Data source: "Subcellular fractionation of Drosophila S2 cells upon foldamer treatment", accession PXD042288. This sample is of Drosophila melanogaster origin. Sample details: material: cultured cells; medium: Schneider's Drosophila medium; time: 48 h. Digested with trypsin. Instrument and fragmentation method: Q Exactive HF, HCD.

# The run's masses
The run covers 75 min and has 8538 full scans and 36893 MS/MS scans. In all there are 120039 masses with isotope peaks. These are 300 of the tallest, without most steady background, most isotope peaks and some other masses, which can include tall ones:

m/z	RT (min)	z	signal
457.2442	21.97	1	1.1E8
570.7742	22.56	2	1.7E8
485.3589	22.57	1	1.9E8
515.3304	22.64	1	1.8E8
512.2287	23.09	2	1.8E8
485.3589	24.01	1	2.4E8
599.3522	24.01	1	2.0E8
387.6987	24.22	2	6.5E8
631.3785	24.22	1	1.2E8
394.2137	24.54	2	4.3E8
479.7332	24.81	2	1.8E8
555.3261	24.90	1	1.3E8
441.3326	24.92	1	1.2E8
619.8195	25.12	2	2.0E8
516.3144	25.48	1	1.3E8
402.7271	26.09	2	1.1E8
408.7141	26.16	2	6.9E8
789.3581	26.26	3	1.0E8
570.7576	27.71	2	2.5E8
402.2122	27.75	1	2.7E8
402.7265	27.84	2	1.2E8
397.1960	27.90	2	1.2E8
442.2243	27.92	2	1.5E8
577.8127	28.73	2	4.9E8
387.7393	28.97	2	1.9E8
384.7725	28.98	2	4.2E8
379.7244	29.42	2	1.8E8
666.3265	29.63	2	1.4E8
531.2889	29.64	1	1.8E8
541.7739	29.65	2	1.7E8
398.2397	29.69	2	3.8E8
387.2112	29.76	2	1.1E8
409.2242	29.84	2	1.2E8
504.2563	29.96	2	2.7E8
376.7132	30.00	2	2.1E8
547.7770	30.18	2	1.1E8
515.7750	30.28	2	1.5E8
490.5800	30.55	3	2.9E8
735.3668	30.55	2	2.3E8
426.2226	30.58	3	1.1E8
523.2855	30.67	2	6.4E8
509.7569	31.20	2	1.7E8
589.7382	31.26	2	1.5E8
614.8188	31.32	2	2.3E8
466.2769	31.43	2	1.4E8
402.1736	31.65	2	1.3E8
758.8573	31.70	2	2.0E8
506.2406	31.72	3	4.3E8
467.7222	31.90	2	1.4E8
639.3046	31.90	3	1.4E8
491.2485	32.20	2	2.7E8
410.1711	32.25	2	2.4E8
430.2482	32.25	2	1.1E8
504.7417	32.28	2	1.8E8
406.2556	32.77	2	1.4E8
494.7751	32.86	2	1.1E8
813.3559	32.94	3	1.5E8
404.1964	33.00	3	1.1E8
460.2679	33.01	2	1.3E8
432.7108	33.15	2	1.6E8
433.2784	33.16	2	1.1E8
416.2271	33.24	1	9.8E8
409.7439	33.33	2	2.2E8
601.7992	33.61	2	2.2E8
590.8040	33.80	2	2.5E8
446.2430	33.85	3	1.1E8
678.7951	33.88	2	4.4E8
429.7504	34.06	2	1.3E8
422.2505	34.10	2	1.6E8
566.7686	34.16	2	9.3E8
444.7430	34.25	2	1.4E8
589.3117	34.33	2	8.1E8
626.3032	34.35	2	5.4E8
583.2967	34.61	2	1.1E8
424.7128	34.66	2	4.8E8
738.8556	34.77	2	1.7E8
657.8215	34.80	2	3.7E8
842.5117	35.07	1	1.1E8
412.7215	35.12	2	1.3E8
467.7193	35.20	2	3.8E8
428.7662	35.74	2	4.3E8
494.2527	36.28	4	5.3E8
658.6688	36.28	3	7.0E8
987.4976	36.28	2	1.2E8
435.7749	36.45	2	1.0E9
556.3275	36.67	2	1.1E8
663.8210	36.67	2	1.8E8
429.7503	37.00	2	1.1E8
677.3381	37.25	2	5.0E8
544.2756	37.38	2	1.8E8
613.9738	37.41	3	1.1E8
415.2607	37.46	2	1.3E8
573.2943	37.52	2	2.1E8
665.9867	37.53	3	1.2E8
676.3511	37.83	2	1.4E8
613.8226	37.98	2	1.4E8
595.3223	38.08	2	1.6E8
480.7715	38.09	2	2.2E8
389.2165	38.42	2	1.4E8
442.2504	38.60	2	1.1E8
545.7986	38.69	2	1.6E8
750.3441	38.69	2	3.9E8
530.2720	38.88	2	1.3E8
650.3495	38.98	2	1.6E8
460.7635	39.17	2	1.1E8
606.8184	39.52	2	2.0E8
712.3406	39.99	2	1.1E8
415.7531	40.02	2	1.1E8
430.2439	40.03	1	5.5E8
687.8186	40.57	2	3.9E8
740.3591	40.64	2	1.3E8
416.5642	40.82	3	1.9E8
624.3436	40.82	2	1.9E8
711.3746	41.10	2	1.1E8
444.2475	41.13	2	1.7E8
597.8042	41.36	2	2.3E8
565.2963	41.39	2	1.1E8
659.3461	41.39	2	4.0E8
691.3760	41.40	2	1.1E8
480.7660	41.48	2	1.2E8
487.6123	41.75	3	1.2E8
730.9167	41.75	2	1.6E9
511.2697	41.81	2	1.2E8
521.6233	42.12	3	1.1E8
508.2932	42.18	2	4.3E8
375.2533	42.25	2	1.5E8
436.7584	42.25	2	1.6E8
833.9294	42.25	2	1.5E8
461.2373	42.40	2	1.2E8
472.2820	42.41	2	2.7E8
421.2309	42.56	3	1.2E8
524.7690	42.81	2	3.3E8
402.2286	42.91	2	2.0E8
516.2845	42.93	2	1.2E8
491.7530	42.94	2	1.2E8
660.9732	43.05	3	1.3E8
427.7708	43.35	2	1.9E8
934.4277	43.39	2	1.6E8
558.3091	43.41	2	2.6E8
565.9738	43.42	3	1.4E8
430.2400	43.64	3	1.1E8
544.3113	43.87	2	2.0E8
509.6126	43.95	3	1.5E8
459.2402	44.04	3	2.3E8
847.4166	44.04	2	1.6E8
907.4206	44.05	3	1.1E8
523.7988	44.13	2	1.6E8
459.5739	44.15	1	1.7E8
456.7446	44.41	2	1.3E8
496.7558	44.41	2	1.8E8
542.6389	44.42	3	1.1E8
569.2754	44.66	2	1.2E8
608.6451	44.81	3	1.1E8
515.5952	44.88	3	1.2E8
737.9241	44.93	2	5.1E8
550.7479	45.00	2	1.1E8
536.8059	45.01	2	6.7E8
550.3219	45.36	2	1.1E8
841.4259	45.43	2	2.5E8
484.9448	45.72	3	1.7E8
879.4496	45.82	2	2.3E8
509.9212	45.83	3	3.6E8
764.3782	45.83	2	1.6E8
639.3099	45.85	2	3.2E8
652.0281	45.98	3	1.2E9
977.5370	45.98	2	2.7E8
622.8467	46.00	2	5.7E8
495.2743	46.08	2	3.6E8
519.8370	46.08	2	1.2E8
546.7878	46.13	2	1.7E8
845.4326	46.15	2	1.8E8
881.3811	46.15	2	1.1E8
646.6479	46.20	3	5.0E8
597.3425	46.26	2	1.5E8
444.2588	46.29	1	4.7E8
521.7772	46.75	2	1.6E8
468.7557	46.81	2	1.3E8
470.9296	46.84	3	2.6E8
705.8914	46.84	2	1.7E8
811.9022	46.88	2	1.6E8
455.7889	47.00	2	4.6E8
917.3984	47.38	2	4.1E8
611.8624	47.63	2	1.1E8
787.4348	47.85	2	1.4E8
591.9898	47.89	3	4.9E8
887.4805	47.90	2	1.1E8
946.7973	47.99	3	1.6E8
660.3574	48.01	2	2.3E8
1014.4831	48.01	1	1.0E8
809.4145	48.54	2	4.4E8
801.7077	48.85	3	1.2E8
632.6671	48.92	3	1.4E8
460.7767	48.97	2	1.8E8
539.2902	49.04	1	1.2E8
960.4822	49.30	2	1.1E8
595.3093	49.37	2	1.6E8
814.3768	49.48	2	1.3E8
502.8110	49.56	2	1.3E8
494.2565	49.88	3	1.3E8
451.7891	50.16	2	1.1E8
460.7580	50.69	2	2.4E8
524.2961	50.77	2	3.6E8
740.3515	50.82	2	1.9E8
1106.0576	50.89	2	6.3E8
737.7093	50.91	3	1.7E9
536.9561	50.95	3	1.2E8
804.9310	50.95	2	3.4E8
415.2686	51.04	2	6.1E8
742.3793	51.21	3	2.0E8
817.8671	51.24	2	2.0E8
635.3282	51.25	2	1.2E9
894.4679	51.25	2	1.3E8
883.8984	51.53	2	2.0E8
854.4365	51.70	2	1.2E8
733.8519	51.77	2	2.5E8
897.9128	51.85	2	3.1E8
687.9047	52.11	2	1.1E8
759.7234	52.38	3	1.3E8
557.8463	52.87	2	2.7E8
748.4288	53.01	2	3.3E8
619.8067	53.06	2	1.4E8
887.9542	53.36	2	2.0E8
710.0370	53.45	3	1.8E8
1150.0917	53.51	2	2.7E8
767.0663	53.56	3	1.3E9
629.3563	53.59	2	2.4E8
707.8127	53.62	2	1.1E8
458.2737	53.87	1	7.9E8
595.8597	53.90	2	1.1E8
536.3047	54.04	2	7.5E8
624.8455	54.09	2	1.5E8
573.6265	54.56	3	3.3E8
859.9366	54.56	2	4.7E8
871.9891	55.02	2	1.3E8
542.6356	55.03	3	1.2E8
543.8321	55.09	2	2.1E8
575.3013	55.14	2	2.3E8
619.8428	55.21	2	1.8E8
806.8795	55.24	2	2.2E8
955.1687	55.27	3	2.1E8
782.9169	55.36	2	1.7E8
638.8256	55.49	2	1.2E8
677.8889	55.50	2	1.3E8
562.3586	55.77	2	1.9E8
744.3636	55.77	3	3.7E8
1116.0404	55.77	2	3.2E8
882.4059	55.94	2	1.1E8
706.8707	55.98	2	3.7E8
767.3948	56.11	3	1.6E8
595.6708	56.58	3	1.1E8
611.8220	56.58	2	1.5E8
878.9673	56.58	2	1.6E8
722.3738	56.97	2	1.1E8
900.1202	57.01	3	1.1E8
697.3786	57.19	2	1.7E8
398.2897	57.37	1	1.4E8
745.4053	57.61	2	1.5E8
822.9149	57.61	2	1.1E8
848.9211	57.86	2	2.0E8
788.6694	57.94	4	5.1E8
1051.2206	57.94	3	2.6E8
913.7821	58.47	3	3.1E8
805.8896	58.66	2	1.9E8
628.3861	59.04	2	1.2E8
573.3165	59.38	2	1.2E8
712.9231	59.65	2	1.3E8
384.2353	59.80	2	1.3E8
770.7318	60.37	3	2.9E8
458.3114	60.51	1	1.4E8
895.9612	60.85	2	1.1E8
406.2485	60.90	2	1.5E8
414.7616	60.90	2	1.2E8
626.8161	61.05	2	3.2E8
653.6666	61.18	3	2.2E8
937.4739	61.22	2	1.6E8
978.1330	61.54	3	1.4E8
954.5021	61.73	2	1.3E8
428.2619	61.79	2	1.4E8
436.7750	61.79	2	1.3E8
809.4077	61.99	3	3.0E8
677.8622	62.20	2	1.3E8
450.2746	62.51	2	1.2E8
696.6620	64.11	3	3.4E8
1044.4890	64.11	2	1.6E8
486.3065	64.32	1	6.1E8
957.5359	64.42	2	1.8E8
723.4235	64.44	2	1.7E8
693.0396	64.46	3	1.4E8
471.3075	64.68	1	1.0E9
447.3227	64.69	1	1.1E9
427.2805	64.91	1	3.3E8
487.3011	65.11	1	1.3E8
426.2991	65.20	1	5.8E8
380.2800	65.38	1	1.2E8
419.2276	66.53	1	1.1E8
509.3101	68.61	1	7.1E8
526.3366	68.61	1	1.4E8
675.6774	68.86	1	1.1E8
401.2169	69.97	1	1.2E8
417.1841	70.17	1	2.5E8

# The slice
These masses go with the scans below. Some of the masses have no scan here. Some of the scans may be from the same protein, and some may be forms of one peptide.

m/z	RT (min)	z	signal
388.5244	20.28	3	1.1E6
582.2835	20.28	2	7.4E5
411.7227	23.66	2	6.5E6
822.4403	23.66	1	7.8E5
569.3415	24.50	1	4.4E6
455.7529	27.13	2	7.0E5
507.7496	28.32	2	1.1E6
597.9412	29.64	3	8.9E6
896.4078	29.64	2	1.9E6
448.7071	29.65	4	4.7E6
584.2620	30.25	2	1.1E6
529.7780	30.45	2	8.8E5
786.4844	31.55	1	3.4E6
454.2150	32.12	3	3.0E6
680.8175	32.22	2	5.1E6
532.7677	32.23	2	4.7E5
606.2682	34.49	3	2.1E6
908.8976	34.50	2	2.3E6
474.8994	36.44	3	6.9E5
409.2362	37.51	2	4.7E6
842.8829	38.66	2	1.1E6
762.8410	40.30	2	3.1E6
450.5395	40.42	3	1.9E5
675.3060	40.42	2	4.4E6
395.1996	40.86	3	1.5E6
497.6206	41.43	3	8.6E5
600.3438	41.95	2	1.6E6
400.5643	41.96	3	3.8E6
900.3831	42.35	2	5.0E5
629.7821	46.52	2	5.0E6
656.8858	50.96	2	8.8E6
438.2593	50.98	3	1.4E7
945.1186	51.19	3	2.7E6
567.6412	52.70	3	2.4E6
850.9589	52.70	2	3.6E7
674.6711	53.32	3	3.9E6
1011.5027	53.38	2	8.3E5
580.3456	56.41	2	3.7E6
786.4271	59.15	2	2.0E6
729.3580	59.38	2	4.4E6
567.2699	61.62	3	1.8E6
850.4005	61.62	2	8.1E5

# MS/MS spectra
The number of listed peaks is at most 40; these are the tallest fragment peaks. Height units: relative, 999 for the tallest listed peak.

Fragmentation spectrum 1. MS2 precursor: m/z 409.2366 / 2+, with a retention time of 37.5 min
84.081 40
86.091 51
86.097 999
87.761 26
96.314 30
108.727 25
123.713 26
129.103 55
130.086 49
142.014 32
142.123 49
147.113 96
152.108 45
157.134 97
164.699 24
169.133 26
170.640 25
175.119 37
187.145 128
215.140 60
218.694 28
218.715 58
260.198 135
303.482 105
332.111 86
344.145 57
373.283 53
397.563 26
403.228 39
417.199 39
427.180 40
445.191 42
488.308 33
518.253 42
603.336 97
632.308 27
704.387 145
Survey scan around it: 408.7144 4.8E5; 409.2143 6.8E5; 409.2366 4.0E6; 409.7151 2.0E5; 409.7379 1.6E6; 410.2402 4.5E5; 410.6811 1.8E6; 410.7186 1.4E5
Candidate peptides:
1) LTDDILK [0.98]
Source protein: RE39629p (Dmel\CG7519, Q9VP29)
Matched peaks: 84.081 immonium K-NH3, 86.097 immonium L/I, 129.103 y1-H2O, 130.086 y1-NH3, 147.113 y1, 187.145 a2, 215.140 b2, 260.198 y2, 332.111 internal TDD, 344.145 internal DDI, 373.283 y3, 417.199 a4, 427.180 b4-H2O, 445.191 b4, 488.308 y4, 603.336 y5, 704.387 y6

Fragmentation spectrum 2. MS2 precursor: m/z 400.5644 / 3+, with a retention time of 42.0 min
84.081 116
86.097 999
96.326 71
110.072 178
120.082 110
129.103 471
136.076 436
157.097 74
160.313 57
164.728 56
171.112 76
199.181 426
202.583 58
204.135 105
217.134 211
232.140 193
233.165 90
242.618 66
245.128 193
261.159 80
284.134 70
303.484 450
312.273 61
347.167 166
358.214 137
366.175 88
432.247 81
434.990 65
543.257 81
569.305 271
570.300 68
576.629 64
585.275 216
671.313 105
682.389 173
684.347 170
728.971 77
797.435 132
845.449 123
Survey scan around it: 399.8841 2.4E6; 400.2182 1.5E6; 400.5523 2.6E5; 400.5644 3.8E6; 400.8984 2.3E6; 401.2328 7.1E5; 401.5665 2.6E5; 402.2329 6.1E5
Candidate peptides:
1) LLGAYLHEVGK [0.99]
Source protein: Carnosine dipeptidase 2, isoform A (Cndp2, Q8MT58)
Matched peaks: 84.081 immonium K-NH3, 86.097 immonium L/I, 110.072 immonium H, 129.103 y1-H2O, 136.076 immonium Y, 157.097 internal VG, 171.112 internal LG, 199.181 a2, 204.135 y2, 432.247 y4, 543.257 internal YLHE, 569.305 y5, 682.389 y6, 845.449 y7

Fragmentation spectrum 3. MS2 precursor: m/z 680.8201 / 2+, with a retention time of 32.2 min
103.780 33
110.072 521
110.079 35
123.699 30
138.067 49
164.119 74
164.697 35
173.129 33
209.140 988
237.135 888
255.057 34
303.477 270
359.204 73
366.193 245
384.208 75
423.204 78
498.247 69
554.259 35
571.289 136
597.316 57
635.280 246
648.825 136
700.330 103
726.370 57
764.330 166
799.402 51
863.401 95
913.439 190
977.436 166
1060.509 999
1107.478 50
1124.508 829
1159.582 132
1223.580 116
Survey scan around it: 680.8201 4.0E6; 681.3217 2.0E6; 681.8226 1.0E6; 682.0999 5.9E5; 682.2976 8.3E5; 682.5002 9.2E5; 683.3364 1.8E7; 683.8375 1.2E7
Candidate peptides:
1) HVFNVEPDM[Oxidation]TR [0.99]
Source protein: Carnosine dipeptidase 2, isoform A (Cndp2, Q8MT58)
Matched peaks: 110.072 immonium H, 209.140 a2, 237.135 b2, 359.204 y3-CH4SO, 366.193 b3-H2O, 384.208 b3, 423.204 y3, 498.247 b4, 571.289 y5-CH4SO, 597.316 b5, 635.280 y5, 648.825 precursor-CH4SO²⁺, 700.330 y6-CH4SO, 726.370 b6, 764.330 y6, 799.402 y7-CH4SO, 863.401 y7, 913.439 y8-CH4SO, 977.436 y8, 1060.509 y9-CH4SO, 1107.478 y9-NH3, 1124.508 y9, 1159.582 y10-CH4SO, 1223.580 y10

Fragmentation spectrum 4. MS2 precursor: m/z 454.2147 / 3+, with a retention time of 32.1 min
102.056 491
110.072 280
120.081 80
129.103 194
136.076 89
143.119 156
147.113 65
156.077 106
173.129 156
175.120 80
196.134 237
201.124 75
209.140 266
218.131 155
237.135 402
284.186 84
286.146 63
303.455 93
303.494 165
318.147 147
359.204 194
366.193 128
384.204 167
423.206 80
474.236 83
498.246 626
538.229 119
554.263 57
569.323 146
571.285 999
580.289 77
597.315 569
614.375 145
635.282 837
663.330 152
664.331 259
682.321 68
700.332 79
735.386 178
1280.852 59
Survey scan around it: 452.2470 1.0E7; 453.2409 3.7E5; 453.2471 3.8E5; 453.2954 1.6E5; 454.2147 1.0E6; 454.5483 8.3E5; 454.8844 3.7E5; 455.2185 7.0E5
Same neutral mass as scan 3, in a different charge state and at about the same time. The peaks in common include that scan's b2, b3, b4, b5, y3 and y5.
Candidate peptides:
1) HVFNVEPDM[Oxidation]TR [0.99]
Source protein: Carnosine dipeptidase 2, isoform A (Cndp2, Q8MT58)
Matched peaks: 102.056 immonium E, 110.072 immonium H, 120.081 immonium F, 175.120 y1, 209.140 a2, 237.135 b2, 286.146 y5-CH4SO²⁺, 318.147 y5²⁺, 359.204 y3-CH4SO, 366.193 b3-H2O, 384.204 b3, 423.206 y3, 498.246 b4, 538.229 y4, 569.323 a5, 571.285 y5-CH4SO, 580.289 b5-NH3, 597.315 b5, 635.282 y5, 700.332 y6-CH4SO

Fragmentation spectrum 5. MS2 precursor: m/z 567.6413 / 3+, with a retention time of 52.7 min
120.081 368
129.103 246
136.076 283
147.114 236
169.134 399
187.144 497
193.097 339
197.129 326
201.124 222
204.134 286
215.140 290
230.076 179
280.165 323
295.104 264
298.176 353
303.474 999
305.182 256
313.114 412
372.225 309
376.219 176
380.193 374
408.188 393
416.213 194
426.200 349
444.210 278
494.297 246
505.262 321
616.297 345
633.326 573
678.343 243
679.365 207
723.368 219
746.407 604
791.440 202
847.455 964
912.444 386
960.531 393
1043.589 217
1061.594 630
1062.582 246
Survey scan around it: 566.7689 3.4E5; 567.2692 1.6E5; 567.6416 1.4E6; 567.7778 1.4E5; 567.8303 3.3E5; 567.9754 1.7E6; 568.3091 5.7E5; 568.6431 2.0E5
Candidate peptides:
1) EGGSIPVTLTLQEATGK [0.99]
Source protein: Carnosine dipeptidase 2, isoform A (Cndp2, Q8MT58)
Matched peaks: 129.103 y1-H2O, 147.114 y1, 169.134 internal PV-CO, 187.144 internal TL-CO, 197.129 internal PV, 201.124 internal SI, 204.134 y2, 215.140 internal TL, 280.165 internal SIP-H2O, 298.176 internal SIP, 305.182 y3, 313.114 b4-H2O, 376.219 y4, 416.213 a5, 426.200 b5-H2O, 444.210 b5, 505.262 y5, 616.297 y6-NH3, 633.326 y6, 723.368 b8-H2O, 746.407 y7, 847.455 y8, 960.531 y9, 1043.589 y10-H2O, 1061.594 y10

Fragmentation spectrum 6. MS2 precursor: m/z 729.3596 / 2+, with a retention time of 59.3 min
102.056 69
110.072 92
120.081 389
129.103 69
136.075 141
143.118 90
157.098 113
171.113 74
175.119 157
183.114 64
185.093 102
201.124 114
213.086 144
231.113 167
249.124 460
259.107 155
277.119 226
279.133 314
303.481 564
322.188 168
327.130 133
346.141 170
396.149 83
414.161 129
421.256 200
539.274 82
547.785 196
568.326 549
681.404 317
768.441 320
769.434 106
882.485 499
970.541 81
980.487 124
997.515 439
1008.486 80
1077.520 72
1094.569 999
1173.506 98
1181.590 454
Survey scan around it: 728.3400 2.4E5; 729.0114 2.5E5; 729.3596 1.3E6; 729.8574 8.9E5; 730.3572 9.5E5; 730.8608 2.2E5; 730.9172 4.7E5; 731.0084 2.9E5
Candidate peptides:
1) EFSPDNSIFVFR [0.99]
Source protein: RE39629p (Dmel\CG7519, Q9VP29)
Matched peaks: 102.056 a1, 120.081 immonium F, 157.098 internal SP-CO, 175.119 y1, 183.114 internal SI-H2O, 185.093 internal SP, 201.124 internal SI, 213.086 internal PD, 249.124 a2, 259.107 b2-H2O, 277.119 b2, 322.188 y2, 327.130 internal PDN, 346.141 b3-H2O, 414.161 internal SPDN, 421.256 y3, 539.274 y9-NH3²⁺, 547.785 y9²⁺, 568.326 y4, 681.404 y5, 768.441 y6, 882.485 y7, 980.487 y8-NH3, 997.515 y8, 1094.569 y9, 1181.590 y10

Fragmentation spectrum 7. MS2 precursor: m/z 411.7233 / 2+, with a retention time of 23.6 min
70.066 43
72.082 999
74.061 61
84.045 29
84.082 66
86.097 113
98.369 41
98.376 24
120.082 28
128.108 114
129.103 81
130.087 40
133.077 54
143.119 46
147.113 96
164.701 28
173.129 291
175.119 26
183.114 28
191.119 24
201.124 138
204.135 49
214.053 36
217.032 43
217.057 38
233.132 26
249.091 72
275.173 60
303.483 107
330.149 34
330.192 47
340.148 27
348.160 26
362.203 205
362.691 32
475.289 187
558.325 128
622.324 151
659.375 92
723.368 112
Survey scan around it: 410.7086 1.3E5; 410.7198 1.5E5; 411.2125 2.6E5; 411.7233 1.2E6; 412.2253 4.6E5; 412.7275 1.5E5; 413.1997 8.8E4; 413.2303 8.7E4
Candidate peptides:
1) VTM[Oxidation]LSAGK [0.99]
Source protein: Carnosine dipeptidase 2, isoform A (Cndp2, Q8MT58)
Matched peaks: 72.082 immonium V, 74.061 immonium T, 84.082 immonium K-NH3, 86.097 immonium L/I, 129.103 y1-H2O, 130.087 y1-NH3, 147.113 y1, 173.129 a2, 183.114 b2-H2O, 201.124 b2, 204.135 y2, 249.091 internal TM[Oxidation], 275.173 y3, 330.149 b3-H2O, 348.160 b3, 362.203 y4, 475.289 y5, 558.325 y6-CH4SO, 622.324 y6, 659.375 y7-CH4SO, 723.368 y7

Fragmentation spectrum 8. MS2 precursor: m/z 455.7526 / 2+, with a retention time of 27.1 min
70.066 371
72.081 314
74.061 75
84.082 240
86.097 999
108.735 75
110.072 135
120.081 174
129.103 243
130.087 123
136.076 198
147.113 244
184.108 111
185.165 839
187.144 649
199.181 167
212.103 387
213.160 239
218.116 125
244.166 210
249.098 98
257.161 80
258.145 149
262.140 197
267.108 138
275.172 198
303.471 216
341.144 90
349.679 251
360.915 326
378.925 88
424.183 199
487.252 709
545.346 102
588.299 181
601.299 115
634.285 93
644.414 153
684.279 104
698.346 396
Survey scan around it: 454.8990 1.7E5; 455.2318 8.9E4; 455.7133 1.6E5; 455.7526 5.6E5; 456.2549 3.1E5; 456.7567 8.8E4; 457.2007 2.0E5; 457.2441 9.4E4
Candidate peptides:
1) LVPNQDPK [0.99]
Source protein: Carnosine dipeptidase 2, isoform A (Cndp2, Q8MT58)
Matched peaks: 70.066 immonium P, 72.081 immonium V, 84.082 immonium K-NH3, 86.097 immonium L/I, 129.103 y1-H2O, 130.087 y1-NH3, 147.113 y1, 184.108 internal PN-CO, 185.165 a2, 212.103 internal PN, 213.160 b2, 244.166 y2, 341.144 internal QDP, 349.679 y6²⁺, 487.252 y4, 601.299 y5, 698.346 y6

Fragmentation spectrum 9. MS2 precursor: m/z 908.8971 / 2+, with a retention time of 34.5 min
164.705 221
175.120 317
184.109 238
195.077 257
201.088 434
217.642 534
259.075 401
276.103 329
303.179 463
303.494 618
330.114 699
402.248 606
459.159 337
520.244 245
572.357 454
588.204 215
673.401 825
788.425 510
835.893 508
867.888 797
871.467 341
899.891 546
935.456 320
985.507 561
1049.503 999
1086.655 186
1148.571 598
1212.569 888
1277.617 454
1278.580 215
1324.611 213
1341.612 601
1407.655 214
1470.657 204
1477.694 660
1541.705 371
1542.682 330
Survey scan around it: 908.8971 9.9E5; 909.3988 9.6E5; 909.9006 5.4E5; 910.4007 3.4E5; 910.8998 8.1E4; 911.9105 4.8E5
Candidate peptides:
1) QM[Oxidation]AEEYNM[Oxidation]DTGIVQR [0.99]
Source protein: Protein DPCD (Dmel\CG13901, Q9W0M5)
Matched peaks: 175.120 y1, 201.088 internal AE, 259.075 b2-NH3, 276.103 b2, 303.179 y2, 330.114 b3-NH3, 402.248 y3, 459.159 b4-NH3, 572.357 y5, 588.204 b5-NH3, 673.401 y6, 788.425 y7, 871.467 y8-CH4SO, 899.891 precursor-H2O²⁺, 935.456 y8, 985.507 y9-CH4SO, 1049.503 y9, 1148.571 y10-CH4SO, 1212.569 y10, 1277.617 y11-CH4SO, 1341.612 y11, 1470.657 y12, 1477.694 y13-CH4SO, 1541.705 y13

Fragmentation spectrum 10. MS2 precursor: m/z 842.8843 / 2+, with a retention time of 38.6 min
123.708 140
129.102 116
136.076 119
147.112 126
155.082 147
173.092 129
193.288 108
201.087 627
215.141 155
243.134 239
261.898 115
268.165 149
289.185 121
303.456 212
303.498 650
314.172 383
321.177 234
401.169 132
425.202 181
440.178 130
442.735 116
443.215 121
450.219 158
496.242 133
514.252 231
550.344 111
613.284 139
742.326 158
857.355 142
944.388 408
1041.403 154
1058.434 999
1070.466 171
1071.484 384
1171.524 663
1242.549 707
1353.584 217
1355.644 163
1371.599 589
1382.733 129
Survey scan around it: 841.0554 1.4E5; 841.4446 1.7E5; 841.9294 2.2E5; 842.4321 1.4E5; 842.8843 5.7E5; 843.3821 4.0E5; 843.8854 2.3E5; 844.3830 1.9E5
Candidate peptides:
1) EAIEAINSDEYESSK [0.99]
Source protein: R2D2 (r2d2, Q2Q0K9)
Matched peaks: 129.102 y1-H2O, 136.076 immonium Y, 147.112 y1, 173.092 a2, 201.087 b2, 215.141 internal IE-CO, 243.134 internal IE, 314.172 b3, 321.177 y3, 425.202 b4-H2O, 443.215 b4, 450.219 y4, 496.242 b5-H2O, 514.252 b5, 613.284 y5, 742.326 y6, 857.355 y7, 944.388 y8, 1041.403 y9-NH3, 1058.434 y9, 1171.524 y10, 1242.549 y11, 1353.584 y12-H2O, 1371.599 y12

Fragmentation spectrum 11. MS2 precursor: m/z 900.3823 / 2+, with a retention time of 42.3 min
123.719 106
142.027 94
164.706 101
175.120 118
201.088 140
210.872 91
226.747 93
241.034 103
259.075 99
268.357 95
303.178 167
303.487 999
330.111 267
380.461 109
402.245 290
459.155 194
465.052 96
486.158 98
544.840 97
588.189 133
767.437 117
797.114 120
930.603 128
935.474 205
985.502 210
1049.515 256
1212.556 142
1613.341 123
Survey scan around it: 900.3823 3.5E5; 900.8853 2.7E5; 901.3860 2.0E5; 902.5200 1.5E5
Compared with scan 9, the neutral mass is about 17.03 Da lighter. Recurring here: that scan's y1, y2, y3, y8, y9 and y10. Moved by the same mass: scan 9's b2 to 259.075.
Candidate peptides:
1) [Gln->pyro-Glu]-QM[Oxidation]AEEYNM[Oxidation]DTGIVQR [0.99]
Source protein: Protein DPCD (Dmel\CG13901, Q9W0M5)
Matched peaks: 175.120 y1, 259.075 b2, 303.178 y2, 330.111 b3, 402.245 y3, 459.155 b4, 588.189 b5, 935.474 y8, 985.502 y9-CH4SO, 1049.515 y9, 1212.556 y10

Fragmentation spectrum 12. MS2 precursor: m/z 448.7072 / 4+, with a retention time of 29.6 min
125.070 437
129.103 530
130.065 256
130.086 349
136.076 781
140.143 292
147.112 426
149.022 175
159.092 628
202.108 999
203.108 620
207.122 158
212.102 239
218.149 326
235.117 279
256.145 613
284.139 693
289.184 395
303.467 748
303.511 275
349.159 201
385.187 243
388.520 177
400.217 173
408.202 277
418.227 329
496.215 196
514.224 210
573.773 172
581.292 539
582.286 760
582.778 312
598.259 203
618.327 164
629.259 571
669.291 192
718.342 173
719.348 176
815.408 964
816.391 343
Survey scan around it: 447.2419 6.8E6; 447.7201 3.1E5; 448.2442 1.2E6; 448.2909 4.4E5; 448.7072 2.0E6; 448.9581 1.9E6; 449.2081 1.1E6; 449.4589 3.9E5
Candidate peptides:
1) PWTEDPNHPHYEAAK [0.99]
Source protein: Carnosine dipeptidase 2, isoform A (Cndp2, Q8MT58)
Matched peaks: 129.103 y1-H2O, 130.086 y1-NH3, 136.076 immonium Y, 147.112 y1, 159.092 immonium W, 207.122 internal HP-CO, 212.102 internal PN, 218.149 y2, 235.117 internal HP, 256.145 a2, 284.139 b2, 289.184 y3, 349.159 internal PNH, 385.187 b3, 388.520 y10³⁺, 400.217 y4-H2O, 408.202 y7²⁺, 418.227 y4, 496.215 b4-H2O, 514.224 b4, 573.773 y10-NH3²⁺, 581.292 y5, 582.286 y10²⁺, 598.259 internal PHYEA, 629.259 b5, 718.342 y6, 815.408 y7

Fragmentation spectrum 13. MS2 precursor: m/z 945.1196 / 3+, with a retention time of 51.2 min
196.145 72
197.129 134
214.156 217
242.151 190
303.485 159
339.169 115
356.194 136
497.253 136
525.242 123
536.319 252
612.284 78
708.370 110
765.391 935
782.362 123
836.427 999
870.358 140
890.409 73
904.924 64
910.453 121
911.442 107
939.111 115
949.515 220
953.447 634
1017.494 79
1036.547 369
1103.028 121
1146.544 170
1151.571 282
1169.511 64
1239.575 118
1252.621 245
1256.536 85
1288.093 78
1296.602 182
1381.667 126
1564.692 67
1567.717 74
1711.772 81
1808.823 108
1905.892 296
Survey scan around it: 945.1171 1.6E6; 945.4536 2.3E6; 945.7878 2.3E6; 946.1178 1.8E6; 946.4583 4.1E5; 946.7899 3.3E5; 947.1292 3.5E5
Candidate peptides:
1) QLNWSGNKPPGSGEETDSLAGGDFTLR [0.99]
Source protein: Protein DPCD (Dmel\CG13901, Q9W0M5)
Matched peaks: 214.156 a2, 242.151 b2, 339.169 b3-NH3, 356.194 b3, 525.242 b4-NH3, 536.319 y4, 612.284 b5-NH3, 708.370 y6, 765.391 y7, 782.362 b7-H2O, 836.427 y8, 890.409 b17-H2O²⁺, 904.924 y18²⁺, 910.453 b8-H2O, 911.442 b8-NH3, 939.111 precursor-H2O³⁺, 949.515 y9, 953.447 y19²⁺, 1017.494 y20²⁺, 1036.547 y10, 1103.028 y22²⁺, 1146.544 y23²⁺, 1151.571 y11, 1239.575 y24²⁺, 1252.621 y12, 1288.093 y25-NH3²⁺, 1296.602 y25²⁺, 1381.667 y13, 1564.692 b15-NH3, 1567.717 y15, 1711.772 y17, 1808.823 y18, 1905.892 y19

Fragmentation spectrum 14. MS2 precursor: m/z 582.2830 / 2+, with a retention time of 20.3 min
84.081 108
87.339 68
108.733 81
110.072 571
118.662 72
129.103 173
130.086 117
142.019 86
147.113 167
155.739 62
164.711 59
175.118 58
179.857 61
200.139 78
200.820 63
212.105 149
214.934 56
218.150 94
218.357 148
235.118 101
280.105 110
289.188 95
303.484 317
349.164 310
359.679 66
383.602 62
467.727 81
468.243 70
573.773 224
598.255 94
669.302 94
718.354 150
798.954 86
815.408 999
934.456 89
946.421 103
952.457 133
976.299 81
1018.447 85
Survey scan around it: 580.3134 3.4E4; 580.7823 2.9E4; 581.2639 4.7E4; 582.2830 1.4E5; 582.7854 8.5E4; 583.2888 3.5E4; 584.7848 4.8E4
Against scan 12, the neutral mass is about 628.25 Da lighter. Shared peaks include that scan's y1, y2, y3, y6 and y7.
Candidate peptides:
1) PNHPHYEAAK [0.99]
Source protein: Carnosine dipeptidase 2, isoform A (Cndp2, Q8MT58)
Matched peaks: 84.081 immonium K-NH3, 110.072 immonium H, 129.103 y1-H2O, 130.086 y1-NH3, 147.113 y1, 200.139 y2-H2O, 212.105 b2, 218.150 y2, 235.118 internal HP, 289.188 y3, 349.164 b3, 359.679 y6²⁺, 467.727 y8-H2O²⁺, 573.773 precursor-NH3²⁺, 669.302 internal PHYEAA, 718.354 y6, 815.408 y7, 934.456 y8-H2O, 946.421 b8, 952.457 y8

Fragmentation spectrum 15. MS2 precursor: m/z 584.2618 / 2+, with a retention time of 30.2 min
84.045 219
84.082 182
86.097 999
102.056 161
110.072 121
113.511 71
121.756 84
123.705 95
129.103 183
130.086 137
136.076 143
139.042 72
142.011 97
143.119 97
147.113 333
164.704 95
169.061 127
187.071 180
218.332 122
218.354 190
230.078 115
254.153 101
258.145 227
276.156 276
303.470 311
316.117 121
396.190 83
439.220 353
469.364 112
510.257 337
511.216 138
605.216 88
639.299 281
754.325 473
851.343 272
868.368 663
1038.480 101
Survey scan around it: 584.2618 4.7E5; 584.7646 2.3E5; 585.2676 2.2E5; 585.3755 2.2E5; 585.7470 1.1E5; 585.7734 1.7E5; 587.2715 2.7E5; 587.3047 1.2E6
Candidate peptides:
1) EGLNDEAYEK [0.99]
Source protein: RE39629p (Dmel\CG7519, Q9VP29)
Matched peaks: 84.045 immonium E-H2O, 84.082 immonium K-NH3, 86.097 immonium L/I, 102.056 a1, 129.103 y1-H2O, 130.086 y1-NH3, 136.076 immonium Y, 147.113 y1, 169.061 b2-H2O, 187.071 b2, 230.078 internal ND, 258.145 y2-H2O, 276.156 y2, 316.117 internal DEA, 396.190 b4-H2O, 439.220 y3, 510.257 y4, 511.216 b5-H2O, 639.299 y5, 754.325 y6, 851.343 y7-NH3, 868.368 y7, 1038.480 y9

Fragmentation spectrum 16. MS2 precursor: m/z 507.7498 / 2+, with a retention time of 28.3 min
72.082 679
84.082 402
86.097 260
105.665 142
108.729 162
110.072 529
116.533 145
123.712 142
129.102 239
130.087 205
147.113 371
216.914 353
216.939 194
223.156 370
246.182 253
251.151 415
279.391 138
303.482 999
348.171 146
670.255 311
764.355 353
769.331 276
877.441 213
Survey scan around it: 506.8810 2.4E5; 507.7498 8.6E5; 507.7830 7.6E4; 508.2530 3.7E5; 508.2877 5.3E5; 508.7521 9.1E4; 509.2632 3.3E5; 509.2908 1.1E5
Candidate peptides:
1) HIEEC[+58.0055]VVK [0.90]
Source protein: Carnosine dipeptidase 2, isoform A (Cndp2, Q8MT58)
Matched peaks: 72.082 immonium V, 84.082 immonium K-NH3, 86.097 immonium L/I, 110.072 immonium H, 129.102 y1-H2O, 130.087 y1-NH3, 147.113 y1, 223.156 a2, 246.182 y2, 251.151 b2, 670.255 b5, 764.355 y6, 769.331 b6, 877.441 y7

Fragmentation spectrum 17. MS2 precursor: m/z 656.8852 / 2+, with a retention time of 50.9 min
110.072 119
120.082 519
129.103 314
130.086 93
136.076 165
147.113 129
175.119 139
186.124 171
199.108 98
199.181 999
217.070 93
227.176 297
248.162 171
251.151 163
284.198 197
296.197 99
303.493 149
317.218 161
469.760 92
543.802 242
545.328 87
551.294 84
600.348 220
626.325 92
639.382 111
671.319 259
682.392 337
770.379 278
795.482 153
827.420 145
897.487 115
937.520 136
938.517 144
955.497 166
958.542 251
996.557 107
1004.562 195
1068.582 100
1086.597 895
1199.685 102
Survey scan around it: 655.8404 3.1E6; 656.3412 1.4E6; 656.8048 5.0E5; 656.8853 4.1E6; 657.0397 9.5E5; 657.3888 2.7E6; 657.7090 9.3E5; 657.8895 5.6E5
Compared with scan 2, this peptide measures about 113.08 Da heavier. Moved by the same mass: scan 2's y2 to 317.218 (y3 here), y4 to 545.328 (y5 here), y5 to 682.392 (y6 here), y6 to 795.482 (y7 here), y7 to 958.542 (y8 here).
Candidate peptides:
1) LLGAYLHEVGKL [0.99]
Source protein: Carnosine dipeptidase 2, isoform A (Cndp2, Q8MT58)
Matched peaks: 110.072 immonium H, 136.076 immonium Y, 186.124 internal GK, 199.181 a2, 227.176 b2, 251.151 internal LH, 284.198 b3, 317.218 y3, 543.802 y10²⁺, 545.328 y5, 600.348 y11²⁺, 682.392 y6, 795.482 y7, 897.487 b8, 958.542 y8, 996.557 b9, 1068.582 y10-H2O, 1086.597 y10, 1199.685 y11

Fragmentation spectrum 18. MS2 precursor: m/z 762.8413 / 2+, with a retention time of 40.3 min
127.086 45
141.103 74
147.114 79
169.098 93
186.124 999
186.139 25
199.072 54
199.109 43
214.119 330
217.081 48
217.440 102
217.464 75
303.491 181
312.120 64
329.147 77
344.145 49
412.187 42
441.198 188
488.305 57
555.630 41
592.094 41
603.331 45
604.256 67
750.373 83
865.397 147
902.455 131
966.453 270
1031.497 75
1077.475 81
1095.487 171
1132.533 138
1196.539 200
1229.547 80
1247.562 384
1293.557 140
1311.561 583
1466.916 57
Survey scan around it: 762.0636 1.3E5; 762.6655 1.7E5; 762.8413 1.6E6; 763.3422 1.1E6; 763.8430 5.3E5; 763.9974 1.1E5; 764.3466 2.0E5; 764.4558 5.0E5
Candidate peptides:
1) NVDTETDM[Oxidation]DDLLK [0.99]
Source protein: Protein DPCD (Dmel\CG13901, Q9W0M5)
Matched peaks: 147.114 y1, 186.124 a2, 199.072 internal DT-H2O, 214.119 b2, 217.081 internal DT, 312.120 b3-NH3, 329.147 b3, 344.145 internal DDL, 412.187 b4-H2O, 488.305 y4, 603.331 y5, 750.373 y6, 865.397 y7, 966.453 y8, 1031.497 y9-CH4SO, 1077.475 y9-H2O, 1095.487 y9, 1132.533 y10-CH4SO, 1196.539 y10, 1247.562 y11-CH4SO, 1293.557 y11-H2O, 1311.561 y11

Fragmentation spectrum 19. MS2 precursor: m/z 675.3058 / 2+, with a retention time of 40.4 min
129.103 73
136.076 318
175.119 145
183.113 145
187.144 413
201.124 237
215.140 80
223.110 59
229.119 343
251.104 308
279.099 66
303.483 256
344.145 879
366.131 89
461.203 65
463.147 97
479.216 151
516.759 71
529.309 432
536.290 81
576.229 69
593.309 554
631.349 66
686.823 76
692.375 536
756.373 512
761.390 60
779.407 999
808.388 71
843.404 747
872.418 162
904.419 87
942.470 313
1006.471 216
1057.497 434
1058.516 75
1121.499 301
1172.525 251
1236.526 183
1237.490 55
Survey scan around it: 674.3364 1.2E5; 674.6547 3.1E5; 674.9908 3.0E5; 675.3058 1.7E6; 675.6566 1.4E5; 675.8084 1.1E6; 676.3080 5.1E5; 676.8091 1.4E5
Candidate peptides:
1) LDDYSYGTLM[Oxidation]R [0.99]
Source protein: RE39629p (Dmel\CG7519, Q9VP29)
Matched peaks: 136.076 immonium Y, 175.119 y1, 187.144 internal TL-CO, 201.124 a2, 215.140 internal TL, 223.110 internal YS-CO, 229.119 b2, 251.104 internal YS, 279.099 internal DY, 344.145 b3, 366.131 internal DYS, 529.309 y5-CH4SO, 536.290 y4, 576.229 b5-H2O, 593.309 y5, 692.375 y6-CH4SO, 756.373 y6, 779.407 y7-CH4SO, 843.404 y7, 942.470 y8-CH4SO, 1006.471 y8, 1057.497 y9-CH4SO, 1121.499 y9, 1172.525 y10-CH4SO, 1236.526 y10

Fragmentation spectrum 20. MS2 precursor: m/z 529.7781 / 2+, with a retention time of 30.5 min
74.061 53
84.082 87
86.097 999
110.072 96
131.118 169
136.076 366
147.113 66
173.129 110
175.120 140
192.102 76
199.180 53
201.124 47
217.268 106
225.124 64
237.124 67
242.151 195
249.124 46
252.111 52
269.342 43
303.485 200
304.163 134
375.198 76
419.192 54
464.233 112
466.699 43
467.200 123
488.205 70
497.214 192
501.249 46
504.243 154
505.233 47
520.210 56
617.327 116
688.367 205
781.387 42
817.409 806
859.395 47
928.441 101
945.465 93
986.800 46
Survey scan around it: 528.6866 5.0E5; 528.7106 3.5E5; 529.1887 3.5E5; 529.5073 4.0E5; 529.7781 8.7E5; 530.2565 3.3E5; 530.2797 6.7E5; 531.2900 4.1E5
Candidate peptides:
1) IQEALEAER [0.99]
Source protein: Myosin heavy chain 95F (jar, Q01989)
Matched peaks: 86.097 immonium L/I, 175.120 y1, 225.124 b2-NH3, 242.151 b2, 304.163 y2, 375.198 y3, 464.233 y8-H2O²⁺, 504.243 y4, 617.327 y5, 688.367 y6, 817.409 y7, 928.441 y8-NH3, 945.465 y8

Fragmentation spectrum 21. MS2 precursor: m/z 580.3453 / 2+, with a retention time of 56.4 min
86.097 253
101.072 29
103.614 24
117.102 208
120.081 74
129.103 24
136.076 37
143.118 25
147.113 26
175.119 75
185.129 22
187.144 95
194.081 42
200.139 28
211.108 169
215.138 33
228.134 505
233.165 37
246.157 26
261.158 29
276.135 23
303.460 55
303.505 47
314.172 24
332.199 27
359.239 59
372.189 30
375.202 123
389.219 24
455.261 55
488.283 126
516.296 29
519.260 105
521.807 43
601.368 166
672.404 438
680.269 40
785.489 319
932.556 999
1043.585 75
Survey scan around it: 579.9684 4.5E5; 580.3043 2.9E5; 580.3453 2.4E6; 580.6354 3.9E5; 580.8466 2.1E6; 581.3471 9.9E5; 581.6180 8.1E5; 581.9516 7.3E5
Candidate peptides:
1) VQFLAIEIAR [0.99]
Source protein: RE39629p (Dmel\CG7519, Q9VP29)
Matched peaks: 86.097 immonium L/I, 101.072 immonium Q, 120.081 immonium F, 175.119 y1, 185.129 internal LA, 200.139 a2, 211.108 b2-NH3, 228.134 b2, 233.165 internal FL-CO, 246.157 y2, 261.158 internal FL, 276.135 internal QF, 314.172 internal AIE, 332.199 internal FLA, 359.239 y3, 375.202 b3, 389.219 internal QFL, 488.283 b4, 521.807 y9-H2O²⁺, 601.368 y5, 672.404 b6, 785.489 y7, 932.556 y8, 1043.585 y9-NH3

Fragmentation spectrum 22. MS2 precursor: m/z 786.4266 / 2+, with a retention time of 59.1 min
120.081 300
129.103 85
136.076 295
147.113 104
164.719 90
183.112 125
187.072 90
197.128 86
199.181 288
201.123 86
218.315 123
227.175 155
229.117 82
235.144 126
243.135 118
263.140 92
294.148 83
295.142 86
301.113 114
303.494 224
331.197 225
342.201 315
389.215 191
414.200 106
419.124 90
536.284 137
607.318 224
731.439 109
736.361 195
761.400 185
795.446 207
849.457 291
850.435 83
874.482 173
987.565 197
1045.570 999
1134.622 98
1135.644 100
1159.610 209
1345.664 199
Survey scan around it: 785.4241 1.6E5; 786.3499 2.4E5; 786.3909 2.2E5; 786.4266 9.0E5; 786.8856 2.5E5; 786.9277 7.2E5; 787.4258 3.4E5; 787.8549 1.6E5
Candidate peptides:
1) ILDANPVLEAFGNAK [0.99]
Source protein: Myosin heavy chain 95F (jar, Q01989)
Matched peaks: 120.081 immonium F, 129.103 y1-H2O, 147.113 y1, 187.072 internal DA, 197.128 internal PV, 199.181 a2, 201.123 y2-NH3, 227.175 b2, 229.117 internal LD, 243.135 internal LE, 301.113 internal DAN, 342.201 b3, 389.215 y4, 414.200 internal LDAN, 536.284 y5, 607.318 y6, 736.361 y7, 849.457 y8, 1045.570 y10, 1159.610 y11, 1345.664 y13

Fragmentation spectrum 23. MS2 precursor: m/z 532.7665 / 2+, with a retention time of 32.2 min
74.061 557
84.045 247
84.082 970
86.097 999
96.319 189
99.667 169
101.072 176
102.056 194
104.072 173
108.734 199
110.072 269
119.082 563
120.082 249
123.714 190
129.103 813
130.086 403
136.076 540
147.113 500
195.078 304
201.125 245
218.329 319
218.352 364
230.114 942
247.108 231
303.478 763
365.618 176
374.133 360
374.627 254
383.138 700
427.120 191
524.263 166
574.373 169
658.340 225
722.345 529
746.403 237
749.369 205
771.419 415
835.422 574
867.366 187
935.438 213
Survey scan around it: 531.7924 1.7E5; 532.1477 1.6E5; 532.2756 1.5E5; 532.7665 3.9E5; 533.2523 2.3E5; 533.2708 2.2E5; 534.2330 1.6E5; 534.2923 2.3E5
Candidate peptides:
1) TQLGELM[Oxidation]EK [0.90]
Source protein: Myosin heavy chain 95F (jar, Q01989)
Matched peaks: 74.061 a1, 84.045 immonium E-H2O, 84.082 immonium K-NH3, 86.097 immonium L/I, 101.072 immonium Q, 102.056 immonium E, 129.103 y1-H2O, 130.086 y1-NH3, 147.113 y1, 230.114 b2, 524.263 precursor-NH3²⁺, 658.340 y6-CH4SO, 722.345 y6, 835.422 y7

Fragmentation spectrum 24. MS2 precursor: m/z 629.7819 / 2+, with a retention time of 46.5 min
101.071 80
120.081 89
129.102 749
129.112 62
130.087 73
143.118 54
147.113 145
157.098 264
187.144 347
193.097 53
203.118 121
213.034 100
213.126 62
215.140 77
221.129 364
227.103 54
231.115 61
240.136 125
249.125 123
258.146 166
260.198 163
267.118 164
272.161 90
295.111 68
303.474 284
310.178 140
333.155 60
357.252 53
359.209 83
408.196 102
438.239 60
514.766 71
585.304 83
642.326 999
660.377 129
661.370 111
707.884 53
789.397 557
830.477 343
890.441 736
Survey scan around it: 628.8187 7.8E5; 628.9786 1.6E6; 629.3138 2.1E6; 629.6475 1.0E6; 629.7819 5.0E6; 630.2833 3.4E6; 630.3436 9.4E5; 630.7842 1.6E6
Candidate peptides: unidentified

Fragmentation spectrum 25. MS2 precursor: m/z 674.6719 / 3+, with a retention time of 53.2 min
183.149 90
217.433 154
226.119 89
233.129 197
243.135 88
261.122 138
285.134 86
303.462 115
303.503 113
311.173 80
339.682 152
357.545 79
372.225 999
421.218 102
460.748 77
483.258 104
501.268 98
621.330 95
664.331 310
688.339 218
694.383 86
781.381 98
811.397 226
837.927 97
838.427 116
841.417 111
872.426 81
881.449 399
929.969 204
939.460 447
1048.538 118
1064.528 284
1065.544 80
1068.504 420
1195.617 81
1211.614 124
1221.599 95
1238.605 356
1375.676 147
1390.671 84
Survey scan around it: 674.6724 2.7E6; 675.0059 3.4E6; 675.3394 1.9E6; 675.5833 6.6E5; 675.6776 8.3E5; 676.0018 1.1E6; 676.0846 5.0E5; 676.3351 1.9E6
Candidate peptides:
1) YPSLSVHGIEGAFYEPGAK [0.99]
Source protein: Carnosine dipeptidase 2, isoform A (Cndp2, Q8MT58)
Matched peaks: 226.119 internal PGA, 233.129 a2, 243.135 internal IE, 261.122 b2, 372.225 y4, 421.218 b8²⁺, 483.258 y5-H2O, 501.268 y5, 664.331 y6, 688.339 y13²⁺, 781.381 y15²⁺, 811.397 y7, 837.927 y16²⁺, 838.427 y16²⁺ M+1, 841.417 b8, 872.426 y17-H2O²⁺, 881.449 y17²⁺, 929.969 y18²⁺, 939.460 y9, 1065.544 b10-H2O, 1068.504 y10, 1211.614 b12, 1221.599 y12-NH3, 1238.605 y12, 1375.676 y13

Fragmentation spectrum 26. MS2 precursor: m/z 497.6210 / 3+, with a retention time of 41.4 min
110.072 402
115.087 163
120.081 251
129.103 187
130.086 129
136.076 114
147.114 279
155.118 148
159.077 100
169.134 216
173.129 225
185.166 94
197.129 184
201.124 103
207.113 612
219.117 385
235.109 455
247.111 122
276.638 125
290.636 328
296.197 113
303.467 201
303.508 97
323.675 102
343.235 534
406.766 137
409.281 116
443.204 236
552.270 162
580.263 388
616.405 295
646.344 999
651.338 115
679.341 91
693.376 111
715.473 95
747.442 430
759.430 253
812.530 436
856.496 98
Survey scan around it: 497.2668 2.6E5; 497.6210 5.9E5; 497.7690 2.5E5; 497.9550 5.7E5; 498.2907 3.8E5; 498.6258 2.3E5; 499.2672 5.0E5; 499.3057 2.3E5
Candidate peptides:
1) HFSAHVPVVLVGTK [0.90]
Source protein: Ras-like GTP-binding protein RhoL (RhoL, Q24192)
Matched peaks: 110.072 immonium H, 120.081 immonium F, 129.103 y1-H2O, 130.086 y1-NH3, 147.114 y1, 290.636 b5²⁺, 296.197 internal VPV, 406.766 y8²⁺, 409.281 internal PVVL, 443.204 b4, 552.270 a5, 580.263 b5, 616.405 y6, 651.338 a6, 679.341 b6, 715.473 y7, 812.530 y8

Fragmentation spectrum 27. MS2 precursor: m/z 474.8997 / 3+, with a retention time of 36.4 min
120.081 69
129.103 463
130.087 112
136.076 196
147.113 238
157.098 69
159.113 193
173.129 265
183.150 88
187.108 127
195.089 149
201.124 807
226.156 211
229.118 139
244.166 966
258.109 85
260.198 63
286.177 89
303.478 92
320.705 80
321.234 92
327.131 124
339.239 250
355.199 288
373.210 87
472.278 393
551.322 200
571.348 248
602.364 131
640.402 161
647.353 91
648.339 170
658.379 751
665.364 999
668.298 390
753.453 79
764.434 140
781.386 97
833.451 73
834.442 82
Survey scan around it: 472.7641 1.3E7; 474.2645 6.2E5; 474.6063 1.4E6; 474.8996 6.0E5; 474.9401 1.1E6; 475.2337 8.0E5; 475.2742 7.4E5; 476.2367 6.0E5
Candidate peptides:
1) DIGVEQLPHN[Deamidated]GDK [0.75]
Source protein: Carnosine dipeptidase 2, isoform A (Cndp2, Q8MT58), if the peptide is right
Matched peaks: 129.103 y1-H2O, 130.087 y1-NH3, 147.113 y1, 201.124 a2, 229.118 b2, 668.298 y6, 781.386 y7, 834.442 b8-H2O

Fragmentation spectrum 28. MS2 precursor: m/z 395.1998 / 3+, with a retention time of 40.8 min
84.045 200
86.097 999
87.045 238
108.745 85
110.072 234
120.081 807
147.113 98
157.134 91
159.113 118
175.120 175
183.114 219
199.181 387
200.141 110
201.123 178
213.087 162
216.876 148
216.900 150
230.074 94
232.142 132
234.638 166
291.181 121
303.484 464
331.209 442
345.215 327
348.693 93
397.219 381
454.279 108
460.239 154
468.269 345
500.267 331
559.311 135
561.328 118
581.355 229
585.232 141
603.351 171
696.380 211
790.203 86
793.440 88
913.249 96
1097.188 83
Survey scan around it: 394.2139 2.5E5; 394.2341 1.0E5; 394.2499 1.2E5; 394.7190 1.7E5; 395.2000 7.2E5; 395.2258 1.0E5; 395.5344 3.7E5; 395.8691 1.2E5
Candidate peptides:
1) QDFPDLHVGR [0.99]
Source protein: RE39629p (Dmel\CG7519, Q9VP29)
Matched peaks: 84.045 immonium Q-NH3, 86.097 immonium L/I, 110.072 immonium H, 120.081 immonium F, 175.120 y1, 213.087 internal PD, 232.142 y2, 234.638 y4²⁺, 291.181 y5²⁺, 331.209 y3, 348.693 y6²⁺, 397.219 y7²⁺, 468.269 y4, 581.355 y5, 585.232 b5-H2O, 696.380 y6, 793.440 y7

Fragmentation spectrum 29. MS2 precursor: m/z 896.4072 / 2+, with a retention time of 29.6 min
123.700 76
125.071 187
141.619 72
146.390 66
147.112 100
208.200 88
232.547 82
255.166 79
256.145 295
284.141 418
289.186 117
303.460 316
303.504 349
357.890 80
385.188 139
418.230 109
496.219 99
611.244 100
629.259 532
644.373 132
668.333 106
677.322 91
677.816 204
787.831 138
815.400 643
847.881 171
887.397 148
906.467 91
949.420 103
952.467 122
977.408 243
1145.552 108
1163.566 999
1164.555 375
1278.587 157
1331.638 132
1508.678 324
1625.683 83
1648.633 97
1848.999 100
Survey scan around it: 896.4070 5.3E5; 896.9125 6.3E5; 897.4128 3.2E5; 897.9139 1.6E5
The same neutral mass as scan 12, in a different charge state and at about the same time. Shared peaks include scan 12's b2, b3, b5, y1, y3, y4 and y7.
Candidate peptides:
1) PWTEDPNHPHYEAAK [0.99]
Source protein: Carnosine dipeptidase 2, isoform A (Cndp2, Q8MT58)
Matched peaks: 147.112 y1, 256.145 a2, 284.141 b2, 289.186 y3, 385.188 b3, 418.230 y4, 496.219 b4-H2O, 611.244 b5-H2O, 629.259 b5, 787.831 b13²⁺, 815.400 y7, 847.881 y14²⁺, 887.397 precursor-H2O²⁺, 949.420 a8, 952.467 y8, 977.408 b8, 1145.552 y10-H2O, 1163.566 y10, 1278.587 y11, 1508.678 y13

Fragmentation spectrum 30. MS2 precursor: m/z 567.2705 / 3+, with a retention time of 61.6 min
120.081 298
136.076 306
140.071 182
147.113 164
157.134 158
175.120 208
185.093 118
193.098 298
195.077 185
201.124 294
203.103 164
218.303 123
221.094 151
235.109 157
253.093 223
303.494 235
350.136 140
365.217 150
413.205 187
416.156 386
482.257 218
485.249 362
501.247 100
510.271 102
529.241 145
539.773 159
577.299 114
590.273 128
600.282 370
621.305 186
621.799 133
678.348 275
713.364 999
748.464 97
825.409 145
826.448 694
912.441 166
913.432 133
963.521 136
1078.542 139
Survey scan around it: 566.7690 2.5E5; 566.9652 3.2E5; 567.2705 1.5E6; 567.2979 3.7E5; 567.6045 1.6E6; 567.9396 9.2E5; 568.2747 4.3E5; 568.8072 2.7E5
Candidate peptides:
1) ETDIYDHIIDYFR [0.99]
Source protein: R2D2 (r2d2, Q2Q0K9)
Matched peaks: 120.081 immonium F, 136.076 immonium Y, 175.120 y1, 203.103 a2, 253.093 internal DH, 416.156 internal YDH, 482.257 y7²⁺, 485.249 y3, 529.241 internal IYDH, 539.773 y8²⁺, 600.282 y4, 621.305 y9²⁺, 713.364 y5, 826.448 y6, 963.521 y7, 1078.542 y8

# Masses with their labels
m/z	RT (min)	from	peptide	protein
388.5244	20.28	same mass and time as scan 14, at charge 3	PNHPHYEAAK	Cndp2
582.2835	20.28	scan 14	PNHPHYEAAK	Cndp2
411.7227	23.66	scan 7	VTM[Oxidation]LSAGK	Cndp2
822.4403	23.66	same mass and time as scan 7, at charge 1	VTM[Oxidation]LSAGK	Cndp2
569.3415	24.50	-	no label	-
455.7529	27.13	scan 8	LVPNQDPK	Cndp2
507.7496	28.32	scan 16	HIEEC[+58.0055]VVK	Cndp2
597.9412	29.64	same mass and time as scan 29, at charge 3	PWTEDPNHPHYEAAK	Cndp2
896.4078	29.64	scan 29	PWTEDPNHPHYEAAK	Cndp2
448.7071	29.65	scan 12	PWTEDPNHPHYEAAK	Cndp2
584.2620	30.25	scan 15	EGLNDEAYEK	RE39629p (Q9VP29)
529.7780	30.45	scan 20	IQEALEAER	jar
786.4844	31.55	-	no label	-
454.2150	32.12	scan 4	HVFNVEPDM[Oxidation]TR	Cndp2
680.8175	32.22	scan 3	HVFNVEPDM[Oxidation]TR	Cndp2
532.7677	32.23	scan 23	TQLGELM[Oxidation]EK	jar
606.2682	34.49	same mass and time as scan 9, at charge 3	QM[Oxidation]AEEYNM[Oxidation]DTGIVQR	Protein DPCD (Q9W0M5)
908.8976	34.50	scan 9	QM[Oxidation]AEEYNM[Oxidation]DTGIVQR	Protein DPCD (Q9W0M5)
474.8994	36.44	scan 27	DIGVEQLPHN[Deamidated]GDK (uncertain)	Cndp2, if the peptide is right
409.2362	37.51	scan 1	LTDDILK	RE39629p (Q9VP29)
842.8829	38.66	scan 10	EAIEAINSDEYESSK	r2d2
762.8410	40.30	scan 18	NVDTETDM[Oxidation]DDLLK	Protein DPCD (Q9W0M5)
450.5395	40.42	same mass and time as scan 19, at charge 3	LDDYSYGTLM[Oxidation]R	RE39629p (Q9VP29)
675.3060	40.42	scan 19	LDDYSYGTLM[Oxidation]R	RE39629p (Q9VP29)
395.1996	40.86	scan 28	QDFPDLHVGR	RE39629p (Q9VP29)
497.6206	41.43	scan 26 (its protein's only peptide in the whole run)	HFSAHVPVVLVGTK	RhoL (rests on one peptide)
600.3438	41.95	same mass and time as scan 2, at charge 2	LLGAYLHEVGK	Cndp2
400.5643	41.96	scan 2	LLGAYLHEVGK	Cndp2
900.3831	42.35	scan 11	[Gln->pyro-Glu]-QM[Oxidation]AEEYNM[Oxidation]DTGIVQR	Protein DPCD (Q9W0M5)
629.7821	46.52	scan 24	no label	-
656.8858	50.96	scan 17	LLGAYLHEVGKL	Cndp2
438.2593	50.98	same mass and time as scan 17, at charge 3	LLGAYLHEVGKL	Cndp2
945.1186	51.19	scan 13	QLNWSGNKPPGSGEETDSLAGGDFTLR	Protein DPCD (Q9W0M5)
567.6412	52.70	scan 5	EGGSIPVTLTLQEATGK	Cndp2
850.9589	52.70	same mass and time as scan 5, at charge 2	EGGSIPVTLTLQEATGK	Cndp2
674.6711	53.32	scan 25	YPSLSVHGIEGAFYEPGAK	Cndp2
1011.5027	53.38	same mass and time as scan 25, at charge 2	YPSLSVHGIEGAFYEPGAK	Cndp2
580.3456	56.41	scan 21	VQFLAIEIAR	RE39629p (Q9VP29)
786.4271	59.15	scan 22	ILDANPVLEAFGNAK	jar
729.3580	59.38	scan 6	EFSPDNSIFVFR	RE39629p (Q9VP29)
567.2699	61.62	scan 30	ETDIYDHIIDYFR	r2d2
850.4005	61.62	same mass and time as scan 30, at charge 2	ETDIYDHIIDYFR	r2d2

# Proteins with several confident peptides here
- Scans 1, 6, 15, 19, 21 and 28: 6 peptides of RE39629p (Dmel\CG7519, Q9VP29). These scans cover residues 65-81, 99-109, 115-136 and 139-148 of its 160 residues.
- Scans 2, 3, 4, 5, 7, 8, 12, 14, 16, 17, 25 and 29: 10 peptides of Carnosine dipeptidase 2, isoform A (Cndp2, Q8MT58). These scans cover residues 316-334, 349-364, 381-403, 408-435 and 467-478 of its 478 residues. Scan 27 may belong here too.
- Scans 9, 11, 13 and 18: 3 peptides of Protein DPCD (Dmel\CG13901, Q9W0M5). These scans cover residues 35-49, 75-101 and 205-217 of its 222 residues.
- Scans 10 and 30: 2 peptides of R2D2 (r2d2, Q2Q0K9). These scans cover residues 237-251 and 295-307 of its 311 residues.
- Scans 20, 22 and 23: 3 peptides of Myosin heavy chain 95F (jar, Q01989). These scans cover residues 182-196, 644-652 and 928-936 of its 1253 residues.